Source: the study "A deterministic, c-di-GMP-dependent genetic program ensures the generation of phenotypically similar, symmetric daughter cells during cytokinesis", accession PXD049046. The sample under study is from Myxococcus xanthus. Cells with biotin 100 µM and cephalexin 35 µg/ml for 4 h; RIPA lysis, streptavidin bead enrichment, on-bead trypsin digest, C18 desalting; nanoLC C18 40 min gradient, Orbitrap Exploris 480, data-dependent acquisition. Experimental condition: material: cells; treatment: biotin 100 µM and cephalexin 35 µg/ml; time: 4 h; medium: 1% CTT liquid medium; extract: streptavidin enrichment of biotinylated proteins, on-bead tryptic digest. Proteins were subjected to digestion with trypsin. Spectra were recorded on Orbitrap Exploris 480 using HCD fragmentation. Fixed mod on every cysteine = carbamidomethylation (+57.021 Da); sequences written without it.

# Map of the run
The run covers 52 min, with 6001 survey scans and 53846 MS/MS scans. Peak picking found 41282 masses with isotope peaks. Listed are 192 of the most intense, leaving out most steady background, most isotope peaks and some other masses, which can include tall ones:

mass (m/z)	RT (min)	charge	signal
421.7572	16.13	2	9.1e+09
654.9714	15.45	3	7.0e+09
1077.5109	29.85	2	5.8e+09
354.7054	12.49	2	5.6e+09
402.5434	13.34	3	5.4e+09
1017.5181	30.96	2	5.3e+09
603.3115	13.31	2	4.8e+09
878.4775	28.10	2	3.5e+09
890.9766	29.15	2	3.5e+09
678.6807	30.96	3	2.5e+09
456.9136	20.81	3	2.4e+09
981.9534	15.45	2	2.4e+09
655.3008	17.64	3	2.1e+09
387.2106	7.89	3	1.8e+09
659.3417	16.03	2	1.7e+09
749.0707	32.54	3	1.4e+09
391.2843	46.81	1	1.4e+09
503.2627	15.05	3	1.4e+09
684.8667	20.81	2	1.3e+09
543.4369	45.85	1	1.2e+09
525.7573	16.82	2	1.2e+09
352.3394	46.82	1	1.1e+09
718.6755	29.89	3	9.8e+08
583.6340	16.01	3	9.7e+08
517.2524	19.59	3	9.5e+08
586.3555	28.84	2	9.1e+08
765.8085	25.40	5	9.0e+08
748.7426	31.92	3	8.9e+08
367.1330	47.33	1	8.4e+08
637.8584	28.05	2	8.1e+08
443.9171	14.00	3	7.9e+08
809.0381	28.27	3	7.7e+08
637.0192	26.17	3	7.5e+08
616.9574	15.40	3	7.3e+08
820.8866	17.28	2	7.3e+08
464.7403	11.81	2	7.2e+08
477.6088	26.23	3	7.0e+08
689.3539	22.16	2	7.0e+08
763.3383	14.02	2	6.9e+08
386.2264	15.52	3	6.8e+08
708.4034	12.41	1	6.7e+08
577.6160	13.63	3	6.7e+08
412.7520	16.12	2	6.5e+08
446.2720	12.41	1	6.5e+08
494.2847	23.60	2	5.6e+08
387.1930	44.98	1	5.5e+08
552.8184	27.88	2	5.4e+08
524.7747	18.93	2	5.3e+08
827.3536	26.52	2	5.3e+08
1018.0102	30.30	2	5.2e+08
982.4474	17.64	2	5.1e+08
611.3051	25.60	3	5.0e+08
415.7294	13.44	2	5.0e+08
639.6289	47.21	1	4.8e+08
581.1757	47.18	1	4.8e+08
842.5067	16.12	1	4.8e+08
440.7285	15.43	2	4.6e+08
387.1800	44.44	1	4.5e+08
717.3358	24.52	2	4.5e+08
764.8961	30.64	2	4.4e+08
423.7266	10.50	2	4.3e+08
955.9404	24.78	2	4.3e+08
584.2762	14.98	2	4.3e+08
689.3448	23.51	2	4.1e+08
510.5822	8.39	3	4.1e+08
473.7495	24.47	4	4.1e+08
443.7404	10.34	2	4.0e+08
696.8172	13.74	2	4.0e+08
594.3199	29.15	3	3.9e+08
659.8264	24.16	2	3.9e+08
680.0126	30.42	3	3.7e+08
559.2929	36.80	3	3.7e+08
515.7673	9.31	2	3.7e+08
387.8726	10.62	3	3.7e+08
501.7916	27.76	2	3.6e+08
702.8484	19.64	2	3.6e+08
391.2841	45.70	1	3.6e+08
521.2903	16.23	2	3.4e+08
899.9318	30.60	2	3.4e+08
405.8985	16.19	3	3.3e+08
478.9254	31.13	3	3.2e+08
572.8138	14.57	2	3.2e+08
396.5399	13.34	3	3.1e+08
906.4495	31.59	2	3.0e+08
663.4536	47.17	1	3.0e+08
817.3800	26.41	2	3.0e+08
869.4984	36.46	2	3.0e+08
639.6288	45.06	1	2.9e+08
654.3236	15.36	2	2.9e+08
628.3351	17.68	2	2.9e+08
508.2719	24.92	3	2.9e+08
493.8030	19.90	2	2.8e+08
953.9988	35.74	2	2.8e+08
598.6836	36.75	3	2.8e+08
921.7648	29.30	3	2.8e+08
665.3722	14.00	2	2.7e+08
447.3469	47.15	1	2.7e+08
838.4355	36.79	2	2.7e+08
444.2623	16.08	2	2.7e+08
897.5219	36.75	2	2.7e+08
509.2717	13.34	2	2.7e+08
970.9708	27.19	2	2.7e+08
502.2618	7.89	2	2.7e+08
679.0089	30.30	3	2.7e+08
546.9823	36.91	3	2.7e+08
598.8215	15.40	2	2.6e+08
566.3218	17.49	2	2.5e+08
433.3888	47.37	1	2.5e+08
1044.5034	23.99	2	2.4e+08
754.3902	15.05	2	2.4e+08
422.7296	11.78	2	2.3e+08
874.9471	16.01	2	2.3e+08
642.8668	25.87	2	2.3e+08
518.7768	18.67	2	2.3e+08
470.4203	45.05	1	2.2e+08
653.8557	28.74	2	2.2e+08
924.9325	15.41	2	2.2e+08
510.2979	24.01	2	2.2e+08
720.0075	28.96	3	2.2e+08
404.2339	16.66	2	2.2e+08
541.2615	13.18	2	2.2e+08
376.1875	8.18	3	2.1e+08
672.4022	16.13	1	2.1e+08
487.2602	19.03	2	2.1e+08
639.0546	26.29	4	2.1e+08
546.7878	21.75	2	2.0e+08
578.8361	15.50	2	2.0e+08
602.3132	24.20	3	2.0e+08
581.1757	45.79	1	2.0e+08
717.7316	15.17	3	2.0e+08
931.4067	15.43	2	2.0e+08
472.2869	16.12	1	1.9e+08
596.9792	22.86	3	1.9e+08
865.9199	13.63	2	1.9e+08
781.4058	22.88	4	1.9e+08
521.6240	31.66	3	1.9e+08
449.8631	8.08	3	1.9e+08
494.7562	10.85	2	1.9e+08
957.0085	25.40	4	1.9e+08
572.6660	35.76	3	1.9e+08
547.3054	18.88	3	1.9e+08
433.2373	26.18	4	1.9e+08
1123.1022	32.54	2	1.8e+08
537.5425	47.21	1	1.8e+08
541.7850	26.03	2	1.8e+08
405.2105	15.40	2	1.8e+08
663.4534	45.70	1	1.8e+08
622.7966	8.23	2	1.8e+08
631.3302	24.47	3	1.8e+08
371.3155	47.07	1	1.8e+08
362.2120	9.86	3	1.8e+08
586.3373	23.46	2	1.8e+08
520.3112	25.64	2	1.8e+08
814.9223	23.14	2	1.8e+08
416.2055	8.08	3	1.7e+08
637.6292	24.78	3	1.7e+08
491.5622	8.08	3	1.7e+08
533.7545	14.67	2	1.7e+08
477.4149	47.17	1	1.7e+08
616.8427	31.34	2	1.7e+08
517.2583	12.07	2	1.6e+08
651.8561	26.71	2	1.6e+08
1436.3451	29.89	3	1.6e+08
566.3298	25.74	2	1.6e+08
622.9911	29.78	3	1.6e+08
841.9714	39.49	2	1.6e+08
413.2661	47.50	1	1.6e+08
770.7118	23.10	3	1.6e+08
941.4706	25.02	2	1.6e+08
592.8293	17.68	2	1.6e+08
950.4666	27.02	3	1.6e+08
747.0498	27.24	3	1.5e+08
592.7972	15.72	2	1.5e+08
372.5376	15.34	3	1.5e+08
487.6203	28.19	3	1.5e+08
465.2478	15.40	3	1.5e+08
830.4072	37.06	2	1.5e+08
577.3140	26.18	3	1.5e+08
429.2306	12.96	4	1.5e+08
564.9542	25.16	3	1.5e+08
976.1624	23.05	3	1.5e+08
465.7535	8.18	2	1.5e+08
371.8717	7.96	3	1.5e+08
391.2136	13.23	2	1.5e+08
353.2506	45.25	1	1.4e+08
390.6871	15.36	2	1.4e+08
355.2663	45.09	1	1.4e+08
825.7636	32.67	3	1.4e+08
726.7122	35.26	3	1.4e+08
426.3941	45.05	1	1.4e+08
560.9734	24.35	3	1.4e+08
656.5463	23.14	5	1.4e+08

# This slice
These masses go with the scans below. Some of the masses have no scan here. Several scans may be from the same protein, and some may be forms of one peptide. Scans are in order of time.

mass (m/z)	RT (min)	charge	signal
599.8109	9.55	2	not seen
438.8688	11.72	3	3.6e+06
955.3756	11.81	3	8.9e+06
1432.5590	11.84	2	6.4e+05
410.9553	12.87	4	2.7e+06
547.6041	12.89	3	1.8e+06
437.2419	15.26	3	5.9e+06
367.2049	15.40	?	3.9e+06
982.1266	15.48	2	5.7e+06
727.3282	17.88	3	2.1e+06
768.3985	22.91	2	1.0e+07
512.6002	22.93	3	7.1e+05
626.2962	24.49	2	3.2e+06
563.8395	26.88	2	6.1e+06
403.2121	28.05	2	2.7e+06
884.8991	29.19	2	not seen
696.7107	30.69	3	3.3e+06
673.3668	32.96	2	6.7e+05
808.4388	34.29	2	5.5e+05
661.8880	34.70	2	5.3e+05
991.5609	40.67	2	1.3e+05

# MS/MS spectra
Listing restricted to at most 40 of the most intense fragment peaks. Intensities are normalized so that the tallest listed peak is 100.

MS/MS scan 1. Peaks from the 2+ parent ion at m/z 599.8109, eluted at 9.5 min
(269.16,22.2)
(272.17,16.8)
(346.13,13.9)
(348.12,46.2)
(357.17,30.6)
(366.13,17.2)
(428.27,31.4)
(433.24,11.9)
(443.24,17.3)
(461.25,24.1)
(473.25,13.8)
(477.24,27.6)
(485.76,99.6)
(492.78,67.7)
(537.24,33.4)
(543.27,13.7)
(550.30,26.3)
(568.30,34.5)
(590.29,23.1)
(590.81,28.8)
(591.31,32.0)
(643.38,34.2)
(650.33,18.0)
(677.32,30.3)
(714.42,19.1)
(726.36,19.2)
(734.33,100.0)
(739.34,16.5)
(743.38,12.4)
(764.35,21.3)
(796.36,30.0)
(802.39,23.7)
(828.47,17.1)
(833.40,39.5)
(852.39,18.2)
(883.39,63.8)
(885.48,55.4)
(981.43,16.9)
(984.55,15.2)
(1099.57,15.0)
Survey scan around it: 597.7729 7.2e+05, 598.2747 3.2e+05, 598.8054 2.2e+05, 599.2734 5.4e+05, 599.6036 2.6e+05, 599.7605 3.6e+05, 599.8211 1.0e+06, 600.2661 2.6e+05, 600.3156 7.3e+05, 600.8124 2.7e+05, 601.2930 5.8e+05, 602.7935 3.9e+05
Possible identities:
1. LDQVEADRPR	0.99
Marked peaks: y2 (272.17); b3 (357.17); y3 (428.27); y8-17^2+ (477.24); y8^2+ (485.76); y9^2+ (543.27); precursor-18^2+ (590.81); precursor-18^2+ isotope (591.31); y6-17 (726.36); y6 (743.38)
Another precursor seems to contribute: VAGEGSSVSEESSEAQSR (3+, m/z 599.27): y4 (461.25); y5 (590.29); y6 (677.32); y7 (764.35)

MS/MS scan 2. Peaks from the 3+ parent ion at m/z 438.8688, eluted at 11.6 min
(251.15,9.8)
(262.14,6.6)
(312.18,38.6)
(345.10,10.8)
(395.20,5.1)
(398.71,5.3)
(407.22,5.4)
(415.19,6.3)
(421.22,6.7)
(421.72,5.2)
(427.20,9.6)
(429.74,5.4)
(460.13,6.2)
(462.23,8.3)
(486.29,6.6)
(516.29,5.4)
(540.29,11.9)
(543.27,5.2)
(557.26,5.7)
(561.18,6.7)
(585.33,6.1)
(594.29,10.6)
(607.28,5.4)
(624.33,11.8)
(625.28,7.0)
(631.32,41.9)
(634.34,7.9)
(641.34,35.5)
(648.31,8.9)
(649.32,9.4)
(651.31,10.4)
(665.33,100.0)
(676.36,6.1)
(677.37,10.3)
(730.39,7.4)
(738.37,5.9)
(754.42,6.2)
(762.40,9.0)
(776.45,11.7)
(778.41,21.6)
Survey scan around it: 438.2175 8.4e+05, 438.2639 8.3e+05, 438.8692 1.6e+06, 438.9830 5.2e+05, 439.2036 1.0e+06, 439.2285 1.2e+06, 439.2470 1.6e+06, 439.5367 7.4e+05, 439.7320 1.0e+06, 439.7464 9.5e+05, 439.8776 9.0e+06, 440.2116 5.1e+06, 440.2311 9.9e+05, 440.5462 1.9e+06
Possible identities:
1. TDDNDITLDHR	0.99
Marked peaks: y2 (312.18); DDN internal (345.10); y3 (427.20); DDND internal (460.13); y4 (540.29); b5 (561.18); y10^2+ (607.28); y5 (641.34); y6 (754.42)

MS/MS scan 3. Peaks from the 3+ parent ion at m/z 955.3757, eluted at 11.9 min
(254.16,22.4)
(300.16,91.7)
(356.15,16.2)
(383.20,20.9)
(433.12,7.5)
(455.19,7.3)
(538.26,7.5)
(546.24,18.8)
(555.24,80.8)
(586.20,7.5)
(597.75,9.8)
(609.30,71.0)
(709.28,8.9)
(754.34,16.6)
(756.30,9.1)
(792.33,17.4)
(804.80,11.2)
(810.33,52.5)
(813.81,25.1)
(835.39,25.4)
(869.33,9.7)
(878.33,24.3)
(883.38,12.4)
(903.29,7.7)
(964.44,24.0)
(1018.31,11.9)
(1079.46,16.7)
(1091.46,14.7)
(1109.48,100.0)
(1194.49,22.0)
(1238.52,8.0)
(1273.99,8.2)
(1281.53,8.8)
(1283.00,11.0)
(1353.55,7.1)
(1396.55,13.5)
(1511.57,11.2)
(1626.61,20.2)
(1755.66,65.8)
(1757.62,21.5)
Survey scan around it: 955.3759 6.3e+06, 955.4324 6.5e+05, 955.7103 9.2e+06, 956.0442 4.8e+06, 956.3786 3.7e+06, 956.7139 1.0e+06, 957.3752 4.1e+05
Possible identities:
1. RPEPEPEEDDSDDDEPEESEHTPPS	0.99
Marked peaks: b2 (254.16); y3 (300.16); EPE internal (356.15); b3 (383.20); DDSD internal (433.12); SEHT internal (455.19); y5 (538.26); y10-18^2+ (546.24); y10^2+ (555.24); PEEDD internal (586.20); b10^2+ (597.75); b5 (609.30); PEESEH internal (709.28); y7 (754.34); b13^2+ (756.30); b14-18^2+ (804.80); b14^2+ (813.81); b7 (835.39); b15-18^2+ (869.33); b15^2+ (878.33); y8 (883.38); b8 (964.44); b9 (1079.46); y10-18 (1091.46); y10 (1109.48); b10 (1194.49); y11 (1238.52); b22-18^2+ (1273.99); b11 (1281.53); b22^2+ (1283.00); y12 (1353.55); b12 (1396.55); b13 (1511.57); b14 (1626.61); b15 (1755.66)

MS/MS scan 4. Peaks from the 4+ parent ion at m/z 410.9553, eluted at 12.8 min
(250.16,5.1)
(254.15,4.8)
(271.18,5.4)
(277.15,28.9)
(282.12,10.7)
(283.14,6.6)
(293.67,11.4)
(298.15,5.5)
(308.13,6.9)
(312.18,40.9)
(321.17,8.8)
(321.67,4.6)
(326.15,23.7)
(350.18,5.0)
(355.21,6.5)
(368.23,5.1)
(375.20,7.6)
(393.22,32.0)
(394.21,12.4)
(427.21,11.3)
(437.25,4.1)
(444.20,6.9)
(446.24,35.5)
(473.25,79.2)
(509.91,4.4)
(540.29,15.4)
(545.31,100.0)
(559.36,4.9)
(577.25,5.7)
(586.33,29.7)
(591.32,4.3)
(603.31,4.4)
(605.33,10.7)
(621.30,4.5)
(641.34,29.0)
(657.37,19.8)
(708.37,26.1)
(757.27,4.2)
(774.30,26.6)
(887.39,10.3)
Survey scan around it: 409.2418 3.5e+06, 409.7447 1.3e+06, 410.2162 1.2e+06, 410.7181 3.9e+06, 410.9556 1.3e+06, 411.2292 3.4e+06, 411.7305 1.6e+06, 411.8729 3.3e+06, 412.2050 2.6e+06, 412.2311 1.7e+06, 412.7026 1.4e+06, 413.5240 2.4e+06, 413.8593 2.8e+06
Compared with scan 2, the neutral mass is about 326.21 Da heavier. Recurring here: that scan's y2, y3, y4 and y5. Shifted by that mass: scan 2's b5 to 887.39 (b8 here).
Possible identities:
1. IGRTDDNDITLDHR	0.90
Marked peaks: y2 (312.18); y5^2+ (321.17); y3 (427.21); b8^2+ (444.20); y13^3+ (509.91); y4 (540.29); y5 (641.34); b8 (887.39)

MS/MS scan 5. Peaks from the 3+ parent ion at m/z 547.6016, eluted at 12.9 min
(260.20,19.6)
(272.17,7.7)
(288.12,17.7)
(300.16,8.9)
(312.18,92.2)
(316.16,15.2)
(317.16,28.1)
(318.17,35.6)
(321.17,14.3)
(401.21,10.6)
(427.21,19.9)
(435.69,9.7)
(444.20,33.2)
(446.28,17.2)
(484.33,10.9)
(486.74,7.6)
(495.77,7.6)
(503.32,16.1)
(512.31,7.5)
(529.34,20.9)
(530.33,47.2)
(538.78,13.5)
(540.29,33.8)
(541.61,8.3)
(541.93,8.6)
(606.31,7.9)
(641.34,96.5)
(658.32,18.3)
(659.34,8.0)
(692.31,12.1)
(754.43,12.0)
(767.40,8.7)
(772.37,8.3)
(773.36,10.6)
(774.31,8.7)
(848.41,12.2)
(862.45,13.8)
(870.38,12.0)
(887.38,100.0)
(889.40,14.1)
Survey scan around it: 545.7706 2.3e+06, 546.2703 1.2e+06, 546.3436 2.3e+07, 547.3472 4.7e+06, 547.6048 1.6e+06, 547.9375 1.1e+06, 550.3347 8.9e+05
Same neutral mass as scan 4, in a different charge state and at about the same time. Recurring here: scan 4's b8, b8^2+, y2, y3, y4, y5 and y5^2+.
Possible identities:
1. IGRTDDNDITLDHR	0.99
Marked peaks: y2 (312.18); y5^2+ (321.17); y3 (427.21); b8-17^2+ (435.69); b8^2+ (444.20); y4 (540.29); precursor-18^3+ (541.61); precursor-17^3+ (541.93); y5 (641.34); b6 (658.32); y6 (754.43); b7 (772.37); b8 (887.38)

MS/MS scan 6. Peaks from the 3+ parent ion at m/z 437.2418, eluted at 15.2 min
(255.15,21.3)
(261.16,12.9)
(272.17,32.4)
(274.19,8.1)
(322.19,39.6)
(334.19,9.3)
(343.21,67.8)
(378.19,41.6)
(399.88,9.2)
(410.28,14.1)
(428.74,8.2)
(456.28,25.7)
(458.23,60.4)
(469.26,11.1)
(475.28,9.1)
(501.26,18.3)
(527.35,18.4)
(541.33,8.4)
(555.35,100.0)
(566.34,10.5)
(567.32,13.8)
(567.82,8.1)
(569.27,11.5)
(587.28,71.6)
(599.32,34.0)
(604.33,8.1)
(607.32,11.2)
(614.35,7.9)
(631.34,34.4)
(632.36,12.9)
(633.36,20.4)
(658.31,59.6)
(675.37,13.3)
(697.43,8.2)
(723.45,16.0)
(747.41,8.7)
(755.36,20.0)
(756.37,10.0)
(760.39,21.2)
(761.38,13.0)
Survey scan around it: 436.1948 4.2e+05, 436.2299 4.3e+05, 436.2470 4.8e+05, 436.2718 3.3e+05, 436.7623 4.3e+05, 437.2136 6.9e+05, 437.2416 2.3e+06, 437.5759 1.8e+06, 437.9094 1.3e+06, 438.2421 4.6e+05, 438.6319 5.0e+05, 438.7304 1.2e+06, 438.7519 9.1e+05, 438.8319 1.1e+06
Possible identities:
1. KVLDVPAEDAPR	0.99
Marked peaks: y2-17 (255.15); y2 (272.17); y3 (343.21); y7^2+ (378.19); b4 (456.28); y4 (458.23); a5 (527.35); b5 (555.35); y5-18 (569.27); y5 (587.28); y6 (658.31); y7 (755.36)

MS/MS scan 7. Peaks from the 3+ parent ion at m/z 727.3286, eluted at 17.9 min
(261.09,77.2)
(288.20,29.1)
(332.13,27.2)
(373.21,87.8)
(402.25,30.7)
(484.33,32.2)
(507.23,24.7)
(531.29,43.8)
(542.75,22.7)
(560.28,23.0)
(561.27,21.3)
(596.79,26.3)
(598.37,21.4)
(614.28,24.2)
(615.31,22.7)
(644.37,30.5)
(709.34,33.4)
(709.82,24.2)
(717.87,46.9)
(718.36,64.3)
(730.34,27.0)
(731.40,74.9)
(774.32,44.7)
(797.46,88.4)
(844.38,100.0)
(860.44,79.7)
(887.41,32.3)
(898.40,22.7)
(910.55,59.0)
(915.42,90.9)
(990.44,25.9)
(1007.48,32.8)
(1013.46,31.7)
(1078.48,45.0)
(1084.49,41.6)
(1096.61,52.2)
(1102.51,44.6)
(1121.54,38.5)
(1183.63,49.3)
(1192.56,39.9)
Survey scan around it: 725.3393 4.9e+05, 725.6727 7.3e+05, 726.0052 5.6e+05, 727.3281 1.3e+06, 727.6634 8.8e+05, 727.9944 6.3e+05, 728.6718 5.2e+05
Possible identities:
1. AECHLYLGSAYANDNQPEK	0.99
Marked peaks: y3 (373.21); b9-18^2+ (507.23); b10-18^2+ (542.75); y5 (615.31); y6 (730.34); b6 (774.32); y7 (844.38); b7 (887.41); y8-17 (898.40); y8 (915.42); y17^2+ (990.44); b9-18 (1013.46); y9 (1078.48); b10-18 (1084.49); b10 (1102.51)

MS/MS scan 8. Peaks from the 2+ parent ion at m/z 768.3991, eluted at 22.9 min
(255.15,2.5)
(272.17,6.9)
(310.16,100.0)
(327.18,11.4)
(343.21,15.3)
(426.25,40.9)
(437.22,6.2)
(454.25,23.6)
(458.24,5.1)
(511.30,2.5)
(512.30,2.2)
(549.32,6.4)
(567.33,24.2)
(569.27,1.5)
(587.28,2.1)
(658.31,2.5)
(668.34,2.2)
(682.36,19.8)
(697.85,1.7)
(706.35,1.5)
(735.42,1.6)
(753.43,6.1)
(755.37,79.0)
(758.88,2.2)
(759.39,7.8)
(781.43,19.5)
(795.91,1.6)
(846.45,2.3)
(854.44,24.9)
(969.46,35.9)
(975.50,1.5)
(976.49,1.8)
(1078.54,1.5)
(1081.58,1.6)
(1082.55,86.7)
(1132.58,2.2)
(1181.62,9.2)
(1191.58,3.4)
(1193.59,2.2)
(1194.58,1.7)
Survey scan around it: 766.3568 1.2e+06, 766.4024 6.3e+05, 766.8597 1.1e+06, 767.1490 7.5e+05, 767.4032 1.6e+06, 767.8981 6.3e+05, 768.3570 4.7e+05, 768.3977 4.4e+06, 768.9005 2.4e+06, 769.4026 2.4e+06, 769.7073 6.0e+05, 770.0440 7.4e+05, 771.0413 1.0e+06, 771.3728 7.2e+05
Relative to scan 6, the neutral mass is about 226.08 Da heavier. Shared peaks include that scan's y2, y3, y4, y5, y6 and y7. Moved by the same mass: that scan's b4 to 682.36, b5 to 781.43.
Possible identities:
1. K(bio)VLDVPAEDAPR	0.90
Marked peaks: y2-17 (255.15); y2 (272.17); a1 (327.18); y3 (343.21); a2 (426.25); b2-17 (437.22); b2 (454.25); y4 (458.24); b3-18 (549.32); b3 (567.33); y5-18 (569.27); y5 (587.28); y6 (658.31); b4 (682.36); a5 (753.43); y7 (755.37); precursor-18^2+ (759.39); b5 (781.43); y8 (854.44); y9 (969.46); y10 (1082.55); y11 (1181.62); b9 (1193.59)

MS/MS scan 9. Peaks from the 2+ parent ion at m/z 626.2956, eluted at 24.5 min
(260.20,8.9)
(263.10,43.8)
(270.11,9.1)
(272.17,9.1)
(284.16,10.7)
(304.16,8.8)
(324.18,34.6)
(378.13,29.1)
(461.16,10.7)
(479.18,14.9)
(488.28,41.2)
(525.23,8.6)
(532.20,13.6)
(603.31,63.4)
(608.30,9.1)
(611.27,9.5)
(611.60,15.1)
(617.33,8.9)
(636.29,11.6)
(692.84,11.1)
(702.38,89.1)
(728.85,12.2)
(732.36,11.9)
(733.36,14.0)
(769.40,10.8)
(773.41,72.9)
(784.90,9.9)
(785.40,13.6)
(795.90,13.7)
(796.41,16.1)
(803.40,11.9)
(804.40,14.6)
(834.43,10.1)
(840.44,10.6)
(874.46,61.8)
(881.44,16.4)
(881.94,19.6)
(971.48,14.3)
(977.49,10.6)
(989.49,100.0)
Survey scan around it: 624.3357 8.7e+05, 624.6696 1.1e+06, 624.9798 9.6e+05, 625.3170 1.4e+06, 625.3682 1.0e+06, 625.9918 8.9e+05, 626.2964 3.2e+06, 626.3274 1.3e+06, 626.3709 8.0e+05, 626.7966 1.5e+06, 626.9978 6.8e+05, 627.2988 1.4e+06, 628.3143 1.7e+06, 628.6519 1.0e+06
Possible identities:
1. DFDTAVDALER	0.99
Marked peaks: b2 (263.10); y2 (304.16); b3 (378.13); b4-18 (461.16); b4 (479.18); y4 (488.28); b5-18 (532.20); y5 (603.31); y6 (702.38); y7 (773.41); y8 (874.46); y9-18 (971.48); y9 (989.49)

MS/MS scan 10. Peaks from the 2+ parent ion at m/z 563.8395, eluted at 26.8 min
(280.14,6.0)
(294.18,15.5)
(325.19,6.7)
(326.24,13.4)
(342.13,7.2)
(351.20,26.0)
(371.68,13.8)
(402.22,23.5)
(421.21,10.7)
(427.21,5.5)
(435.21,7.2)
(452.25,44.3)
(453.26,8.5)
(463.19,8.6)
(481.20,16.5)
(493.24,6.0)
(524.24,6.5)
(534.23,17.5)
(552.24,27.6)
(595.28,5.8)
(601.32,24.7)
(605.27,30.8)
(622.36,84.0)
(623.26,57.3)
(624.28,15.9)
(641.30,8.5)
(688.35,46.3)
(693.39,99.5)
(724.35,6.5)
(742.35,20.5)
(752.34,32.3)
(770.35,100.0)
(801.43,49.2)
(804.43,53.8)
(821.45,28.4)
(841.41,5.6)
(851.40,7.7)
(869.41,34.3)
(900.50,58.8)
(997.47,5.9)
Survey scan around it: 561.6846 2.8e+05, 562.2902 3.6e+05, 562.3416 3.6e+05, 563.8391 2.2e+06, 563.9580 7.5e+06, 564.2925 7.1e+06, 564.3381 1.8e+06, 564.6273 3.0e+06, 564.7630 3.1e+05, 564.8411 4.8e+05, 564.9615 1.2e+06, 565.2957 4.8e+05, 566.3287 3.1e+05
Possible identities:
1. LLVLSPDELK	0.90
Marked peaks: b3 (326.24); y5 (601.32); y6 (688.35); y7 (801.43); y8 (900.50)
Another precursor seems to contribute: EDVHAAFVQAGLTGFK (3+, m/z 563.96): y2 (294.18); y3 (351.20); y4 (452.25); b4 (481.20); b5 (552.24); y6 (622.36); y7 (693.39); b7 (770.35); y8 (821.45); b8 (869.41); b9 (997.47)

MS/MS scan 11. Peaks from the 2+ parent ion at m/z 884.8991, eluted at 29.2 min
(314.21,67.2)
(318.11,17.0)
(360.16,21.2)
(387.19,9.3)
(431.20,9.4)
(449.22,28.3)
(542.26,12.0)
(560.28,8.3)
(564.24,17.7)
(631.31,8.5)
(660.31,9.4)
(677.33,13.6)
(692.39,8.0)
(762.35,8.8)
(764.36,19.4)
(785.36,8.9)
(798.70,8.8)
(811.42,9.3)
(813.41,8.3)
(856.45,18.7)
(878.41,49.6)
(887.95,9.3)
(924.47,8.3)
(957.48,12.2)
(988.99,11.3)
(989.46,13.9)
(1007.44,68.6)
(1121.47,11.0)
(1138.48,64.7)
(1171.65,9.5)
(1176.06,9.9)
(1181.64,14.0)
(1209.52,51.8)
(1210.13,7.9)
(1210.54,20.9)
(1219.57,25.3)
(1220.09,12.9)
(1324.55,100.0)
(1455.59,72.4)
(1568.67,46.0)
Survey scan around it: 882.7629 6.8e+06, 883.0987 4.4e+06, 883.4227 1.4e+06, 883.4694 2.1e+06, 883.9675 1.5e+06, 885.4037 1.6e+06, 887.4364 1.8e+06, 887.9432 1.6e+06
Possible identities:
1. TVLMDAMENSLDNGMK	0.99
Marked peaks: b3 (314.21); MDA internal (318.11); LMD internal (360.16); y8-17^2+ (431.20); y4 (449.22); b5-18 (542.26); b5 (560.28); y5 (564.24); b6 (631.31); y6-17 (660.31); y6 (677.33); b7 (762.35); y7 (764.36); y8 (878.41); y9 (1007.44); y10-17 (1121.47); y10 (1138.48); y11 (1209.52); y12 (1324.55); y13 (1455.59); y14 (1568.67)

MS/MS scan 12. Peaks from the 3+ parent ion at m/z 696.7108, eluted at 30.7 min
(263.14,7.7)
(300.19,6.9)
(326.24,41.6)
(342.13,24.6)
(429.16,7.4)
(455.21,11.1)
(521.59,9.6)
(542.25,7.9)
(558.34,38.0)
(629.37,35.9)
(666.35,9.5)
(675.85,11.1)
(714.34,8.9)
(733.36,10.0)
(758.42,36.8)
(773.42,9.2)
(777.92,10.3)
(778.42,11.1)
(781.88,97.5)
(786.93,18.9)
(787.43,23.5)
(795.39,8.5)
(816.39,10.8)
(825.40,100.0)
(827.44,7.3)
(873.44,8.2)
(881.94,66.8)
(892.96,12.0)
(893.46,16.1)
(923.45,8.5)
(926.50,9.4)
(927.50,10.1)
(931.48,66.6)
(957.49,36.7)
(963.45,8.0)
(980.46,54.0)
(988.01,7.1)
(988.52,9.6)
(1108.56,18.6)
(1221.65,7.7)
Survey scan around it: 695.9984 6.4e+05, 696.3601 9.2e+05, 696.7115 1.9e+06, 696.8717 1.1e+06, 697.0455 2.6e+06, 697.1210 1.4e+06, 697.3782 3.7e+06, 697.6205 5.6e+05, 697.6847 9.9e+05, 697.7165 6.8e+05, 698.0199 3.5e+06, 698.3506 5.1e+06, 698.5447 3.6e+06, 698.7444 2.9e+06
Possible identities:
1. LLVLSPDELKGQEFACIR	0.99
Marked peaks: VLS internal (300.19); b3 (326.24); PDE internal (342.13); SPDE internal (429.16); y5 (666.35); y11^2+ (675.85); y12^2+ (733.36); y13^2+ (781.88); y6 (795.39); y14-18^2+ (816.39); y14^2+ (825.40); y15-17^2+ (873.44); y15^2+ (881.94); y7 (923.45); y16^2+ (931.48); b17^2+ (957.49); y8-17 (963.45); y8 (980.46); y17^2+ (988.01); y17^2+ isotope (988.52); y9 (1108.56); y10 (1221.65)

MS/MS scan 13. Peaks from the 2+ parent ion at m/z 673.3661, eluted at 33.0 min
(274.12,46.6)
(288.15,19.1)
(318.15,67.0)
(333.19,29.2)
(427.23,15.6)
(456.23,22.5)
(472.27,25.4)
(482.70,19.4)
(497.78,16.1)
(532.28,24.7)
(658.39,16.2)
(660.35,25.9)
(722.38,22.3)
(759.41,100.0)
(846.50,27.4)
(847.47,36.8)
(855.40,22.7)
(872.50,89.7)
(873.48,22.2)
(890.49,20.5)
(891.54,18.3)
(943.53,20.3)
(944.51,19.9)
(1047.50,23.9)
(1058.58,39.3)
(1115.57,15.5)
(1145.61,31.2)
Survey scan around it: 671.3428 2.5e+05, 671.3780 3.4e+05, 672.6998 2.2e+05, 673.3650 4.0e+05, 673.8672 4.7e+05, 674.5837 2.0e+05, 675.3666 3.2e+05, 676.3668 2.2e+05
Possible identities:
1. SLSWIVQQAWK	0.99
Marked peaks: SW internal (274.12); b3 (288.15); y2 (333.19); b4-18 (456.23); y4 (532.28); y5 (660.35); y6 (759.41); y7 (872.50); y8 (1058.58); y9 (1145.61)

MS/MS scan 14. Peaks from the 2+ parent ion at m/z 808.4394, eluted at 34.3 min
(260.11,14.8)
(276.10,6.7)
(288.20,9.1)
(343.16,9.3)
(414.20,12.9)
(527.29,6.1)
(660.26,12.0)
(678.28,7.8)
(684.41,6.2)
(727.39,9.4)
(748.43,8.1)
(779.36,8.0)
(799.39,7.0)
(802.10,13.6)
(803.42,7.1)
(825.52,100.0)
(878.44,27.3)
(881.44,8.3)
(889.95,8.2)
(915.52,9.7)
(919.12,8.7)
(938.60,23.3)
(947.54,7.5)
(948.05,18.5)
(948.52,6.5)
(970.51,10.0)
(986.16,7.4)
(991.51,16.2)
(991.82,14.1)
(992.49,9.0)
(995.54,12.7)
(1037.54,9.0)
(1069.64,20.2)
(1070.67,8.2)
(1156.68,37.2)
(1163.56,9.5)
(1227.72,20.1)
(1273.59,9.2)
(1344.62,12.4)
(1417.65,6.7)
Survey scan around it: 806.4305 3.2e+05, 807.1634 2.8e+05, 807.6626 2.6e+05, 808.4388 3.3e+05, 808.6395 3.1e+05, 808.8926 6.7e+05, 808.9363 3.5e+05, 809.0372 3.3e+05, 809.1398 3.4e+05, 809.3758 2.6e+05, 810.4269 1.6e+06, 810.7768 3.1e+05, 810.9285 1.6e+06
Possible identities:
1. TSAEASMIPVVLEIR	0.90
Marked peaks: y2 (288.20); b7-18 (660.26); b7 (678.28); y7 (825.52); y8 (938.60); y9 (1069.64); y10 (1156.68); y11 (1227.72)

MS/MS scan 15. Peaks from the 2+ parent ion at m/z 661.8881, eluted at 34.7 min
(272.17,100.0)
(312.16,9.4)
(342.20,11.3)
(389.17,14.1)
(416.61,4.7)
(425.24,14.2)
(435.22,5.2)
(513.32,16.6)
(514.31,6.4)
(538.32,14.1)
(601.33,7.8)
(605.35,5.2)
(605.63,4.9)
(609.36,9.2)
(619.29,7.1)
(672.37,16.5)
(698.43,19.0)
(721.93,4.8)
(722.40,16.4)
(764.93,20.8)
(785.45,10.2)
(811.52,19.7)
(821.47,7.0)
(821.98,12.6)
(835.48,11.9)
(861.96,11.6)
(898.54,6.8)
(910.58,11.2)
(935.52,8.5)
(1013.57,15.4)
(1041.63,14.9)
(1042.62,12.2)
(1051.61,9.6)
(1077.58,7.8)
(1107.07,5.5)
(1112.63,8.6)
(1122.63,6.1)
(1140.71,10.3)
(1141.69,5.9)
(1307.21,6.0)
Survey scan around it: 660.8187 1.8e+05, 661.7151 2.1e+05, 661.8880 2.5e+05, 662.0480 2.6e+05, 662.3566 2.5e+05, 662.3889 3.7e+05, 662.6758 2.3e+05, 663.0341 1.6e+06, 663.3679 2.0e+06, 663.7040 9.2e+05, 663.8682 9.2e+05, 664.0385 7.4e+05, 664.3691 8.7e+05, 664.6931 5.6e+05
Possible identities:
1. LPVDLLALTDPR	0.99
Marked peaks: y2 (272.17); PVD internal (312.16); DLL internal (342.20); b4 (425.24); b5 (538.32); y5 (601.33); y11^2+ (605.35); PVDLLA internal (609.36); y6 (672.37); y7 (785.45); y8 (898.54); y9 (1013.57); b10 (1051.61); y10 (1112.63)

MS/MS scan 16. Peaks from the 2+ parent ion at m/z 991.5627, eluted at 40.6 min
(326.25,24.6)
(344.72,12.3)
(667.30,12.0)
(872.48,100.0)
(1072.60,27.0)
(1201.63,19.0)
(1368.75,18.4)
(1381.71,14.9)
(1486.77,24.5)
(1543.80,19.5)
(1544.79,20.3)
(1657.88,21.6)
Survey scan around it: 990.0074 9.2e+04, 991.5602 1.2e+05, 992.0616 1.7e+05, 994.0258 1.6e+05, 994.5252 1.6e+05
Possible identities:
1. LLVLGGDLESIPAELISSR	0.90
Marked peaks: b3 (326.25); y8 (872.48); y10 (1072.60); y11 (1201.63); y14 (1486.77); y15 (1543.80)

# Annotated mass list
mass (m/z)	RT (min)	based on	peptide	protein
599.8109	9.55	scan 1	LDQVEADRPR	FHA domain-containing protein (Q1A7N6)
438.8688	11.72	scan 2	TDDNDITLDHR	FHA domain-containing protein (Q1A7N6)
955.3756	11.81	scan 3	RPEPEPEEDDSDDDEPEESEHTPPS	FHA domain-containing protein (Q1A7N6)
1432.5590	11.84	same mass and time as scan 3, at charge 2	RPEPEPEEDDSDDDEPEESEHTPPS	FHA domain-containing protein (Q1A7N6)
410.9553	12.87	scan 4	IGRTDDNDITLDHR	FHA domain-containing protein (Q1A7N6)
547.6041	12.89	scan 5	IGRTDDNDITLDHR	FHA domain-containing protein (Q1A7N6)
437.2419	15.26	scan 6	KVLDVPAEDAPR	FHA domain-containing protein (Q1A7N6)
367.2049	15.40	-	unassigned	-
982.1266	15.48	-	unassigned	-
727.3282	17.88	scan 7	AECHLYLGSAYANDNQPEK	FHA domain-containing protein (Q1A7N6)
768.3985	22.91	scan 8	K(bio)VLDVPAEDAPR	FHA domain-containing protein (Q1A7N6)
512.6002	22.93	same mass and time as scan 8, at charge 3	K(bio)VLDVPAEDAPR	FHA domain-containing protein (Q1A7N6)
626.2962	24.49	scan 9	DFDTAVDALER	FHA domain-containing protein (Q1A7N6)
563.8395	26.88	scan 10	LLVLSPDELK	FHA domain-containing protein (Q1A7N6)
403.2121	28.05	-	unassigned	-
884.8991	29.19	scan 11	TVLMDAMENSLDNGMK	Cell filamentation protein Fic (A0A4Y6D5P7)
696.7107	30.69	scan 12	LLVLSPDELKGQEFACIR	FHA domain-containing protein (Q1A7N6)
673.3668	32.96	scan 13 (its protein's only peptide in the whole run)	SLSWIVQQAWK	TIGR04563 family protein (A0A4Y6CI43) (rests on one peptide)
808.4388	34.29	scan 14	TSAEASMIPVVLEIR	Cell filamentation protein Fic (A0A4Y6D5P7)
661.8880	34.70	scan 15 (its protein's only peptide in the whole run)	LPVDLLALTDPR	Macroglobulin domain-containing protein (A0AAE6FWG6) (rests on one peptide)
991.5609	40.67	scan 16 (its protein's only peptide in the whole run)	LLVLGGDLESIPAELISSR	Mutant NtrC-like activator (Q6VMT6) (rests on one peptide)

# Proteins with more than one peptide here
- Scans 1, 2, 3, 4, 5, 6, 7, 8, 9, 10 and 12: 9 peptides of FHA domain-containing protein (mxan5591, Q1A7N6). These scans cover residues 135-159, 175-214, 219-232, 404-414 and 545-563 of its 596 residues.
- Scans 11 and 14: 2 peptides of Cell filamentation protein Fic (BHS09_14400, A0A4Y6D5P7). These scans cover residues 65-79 and 251-266 of its 280 residues.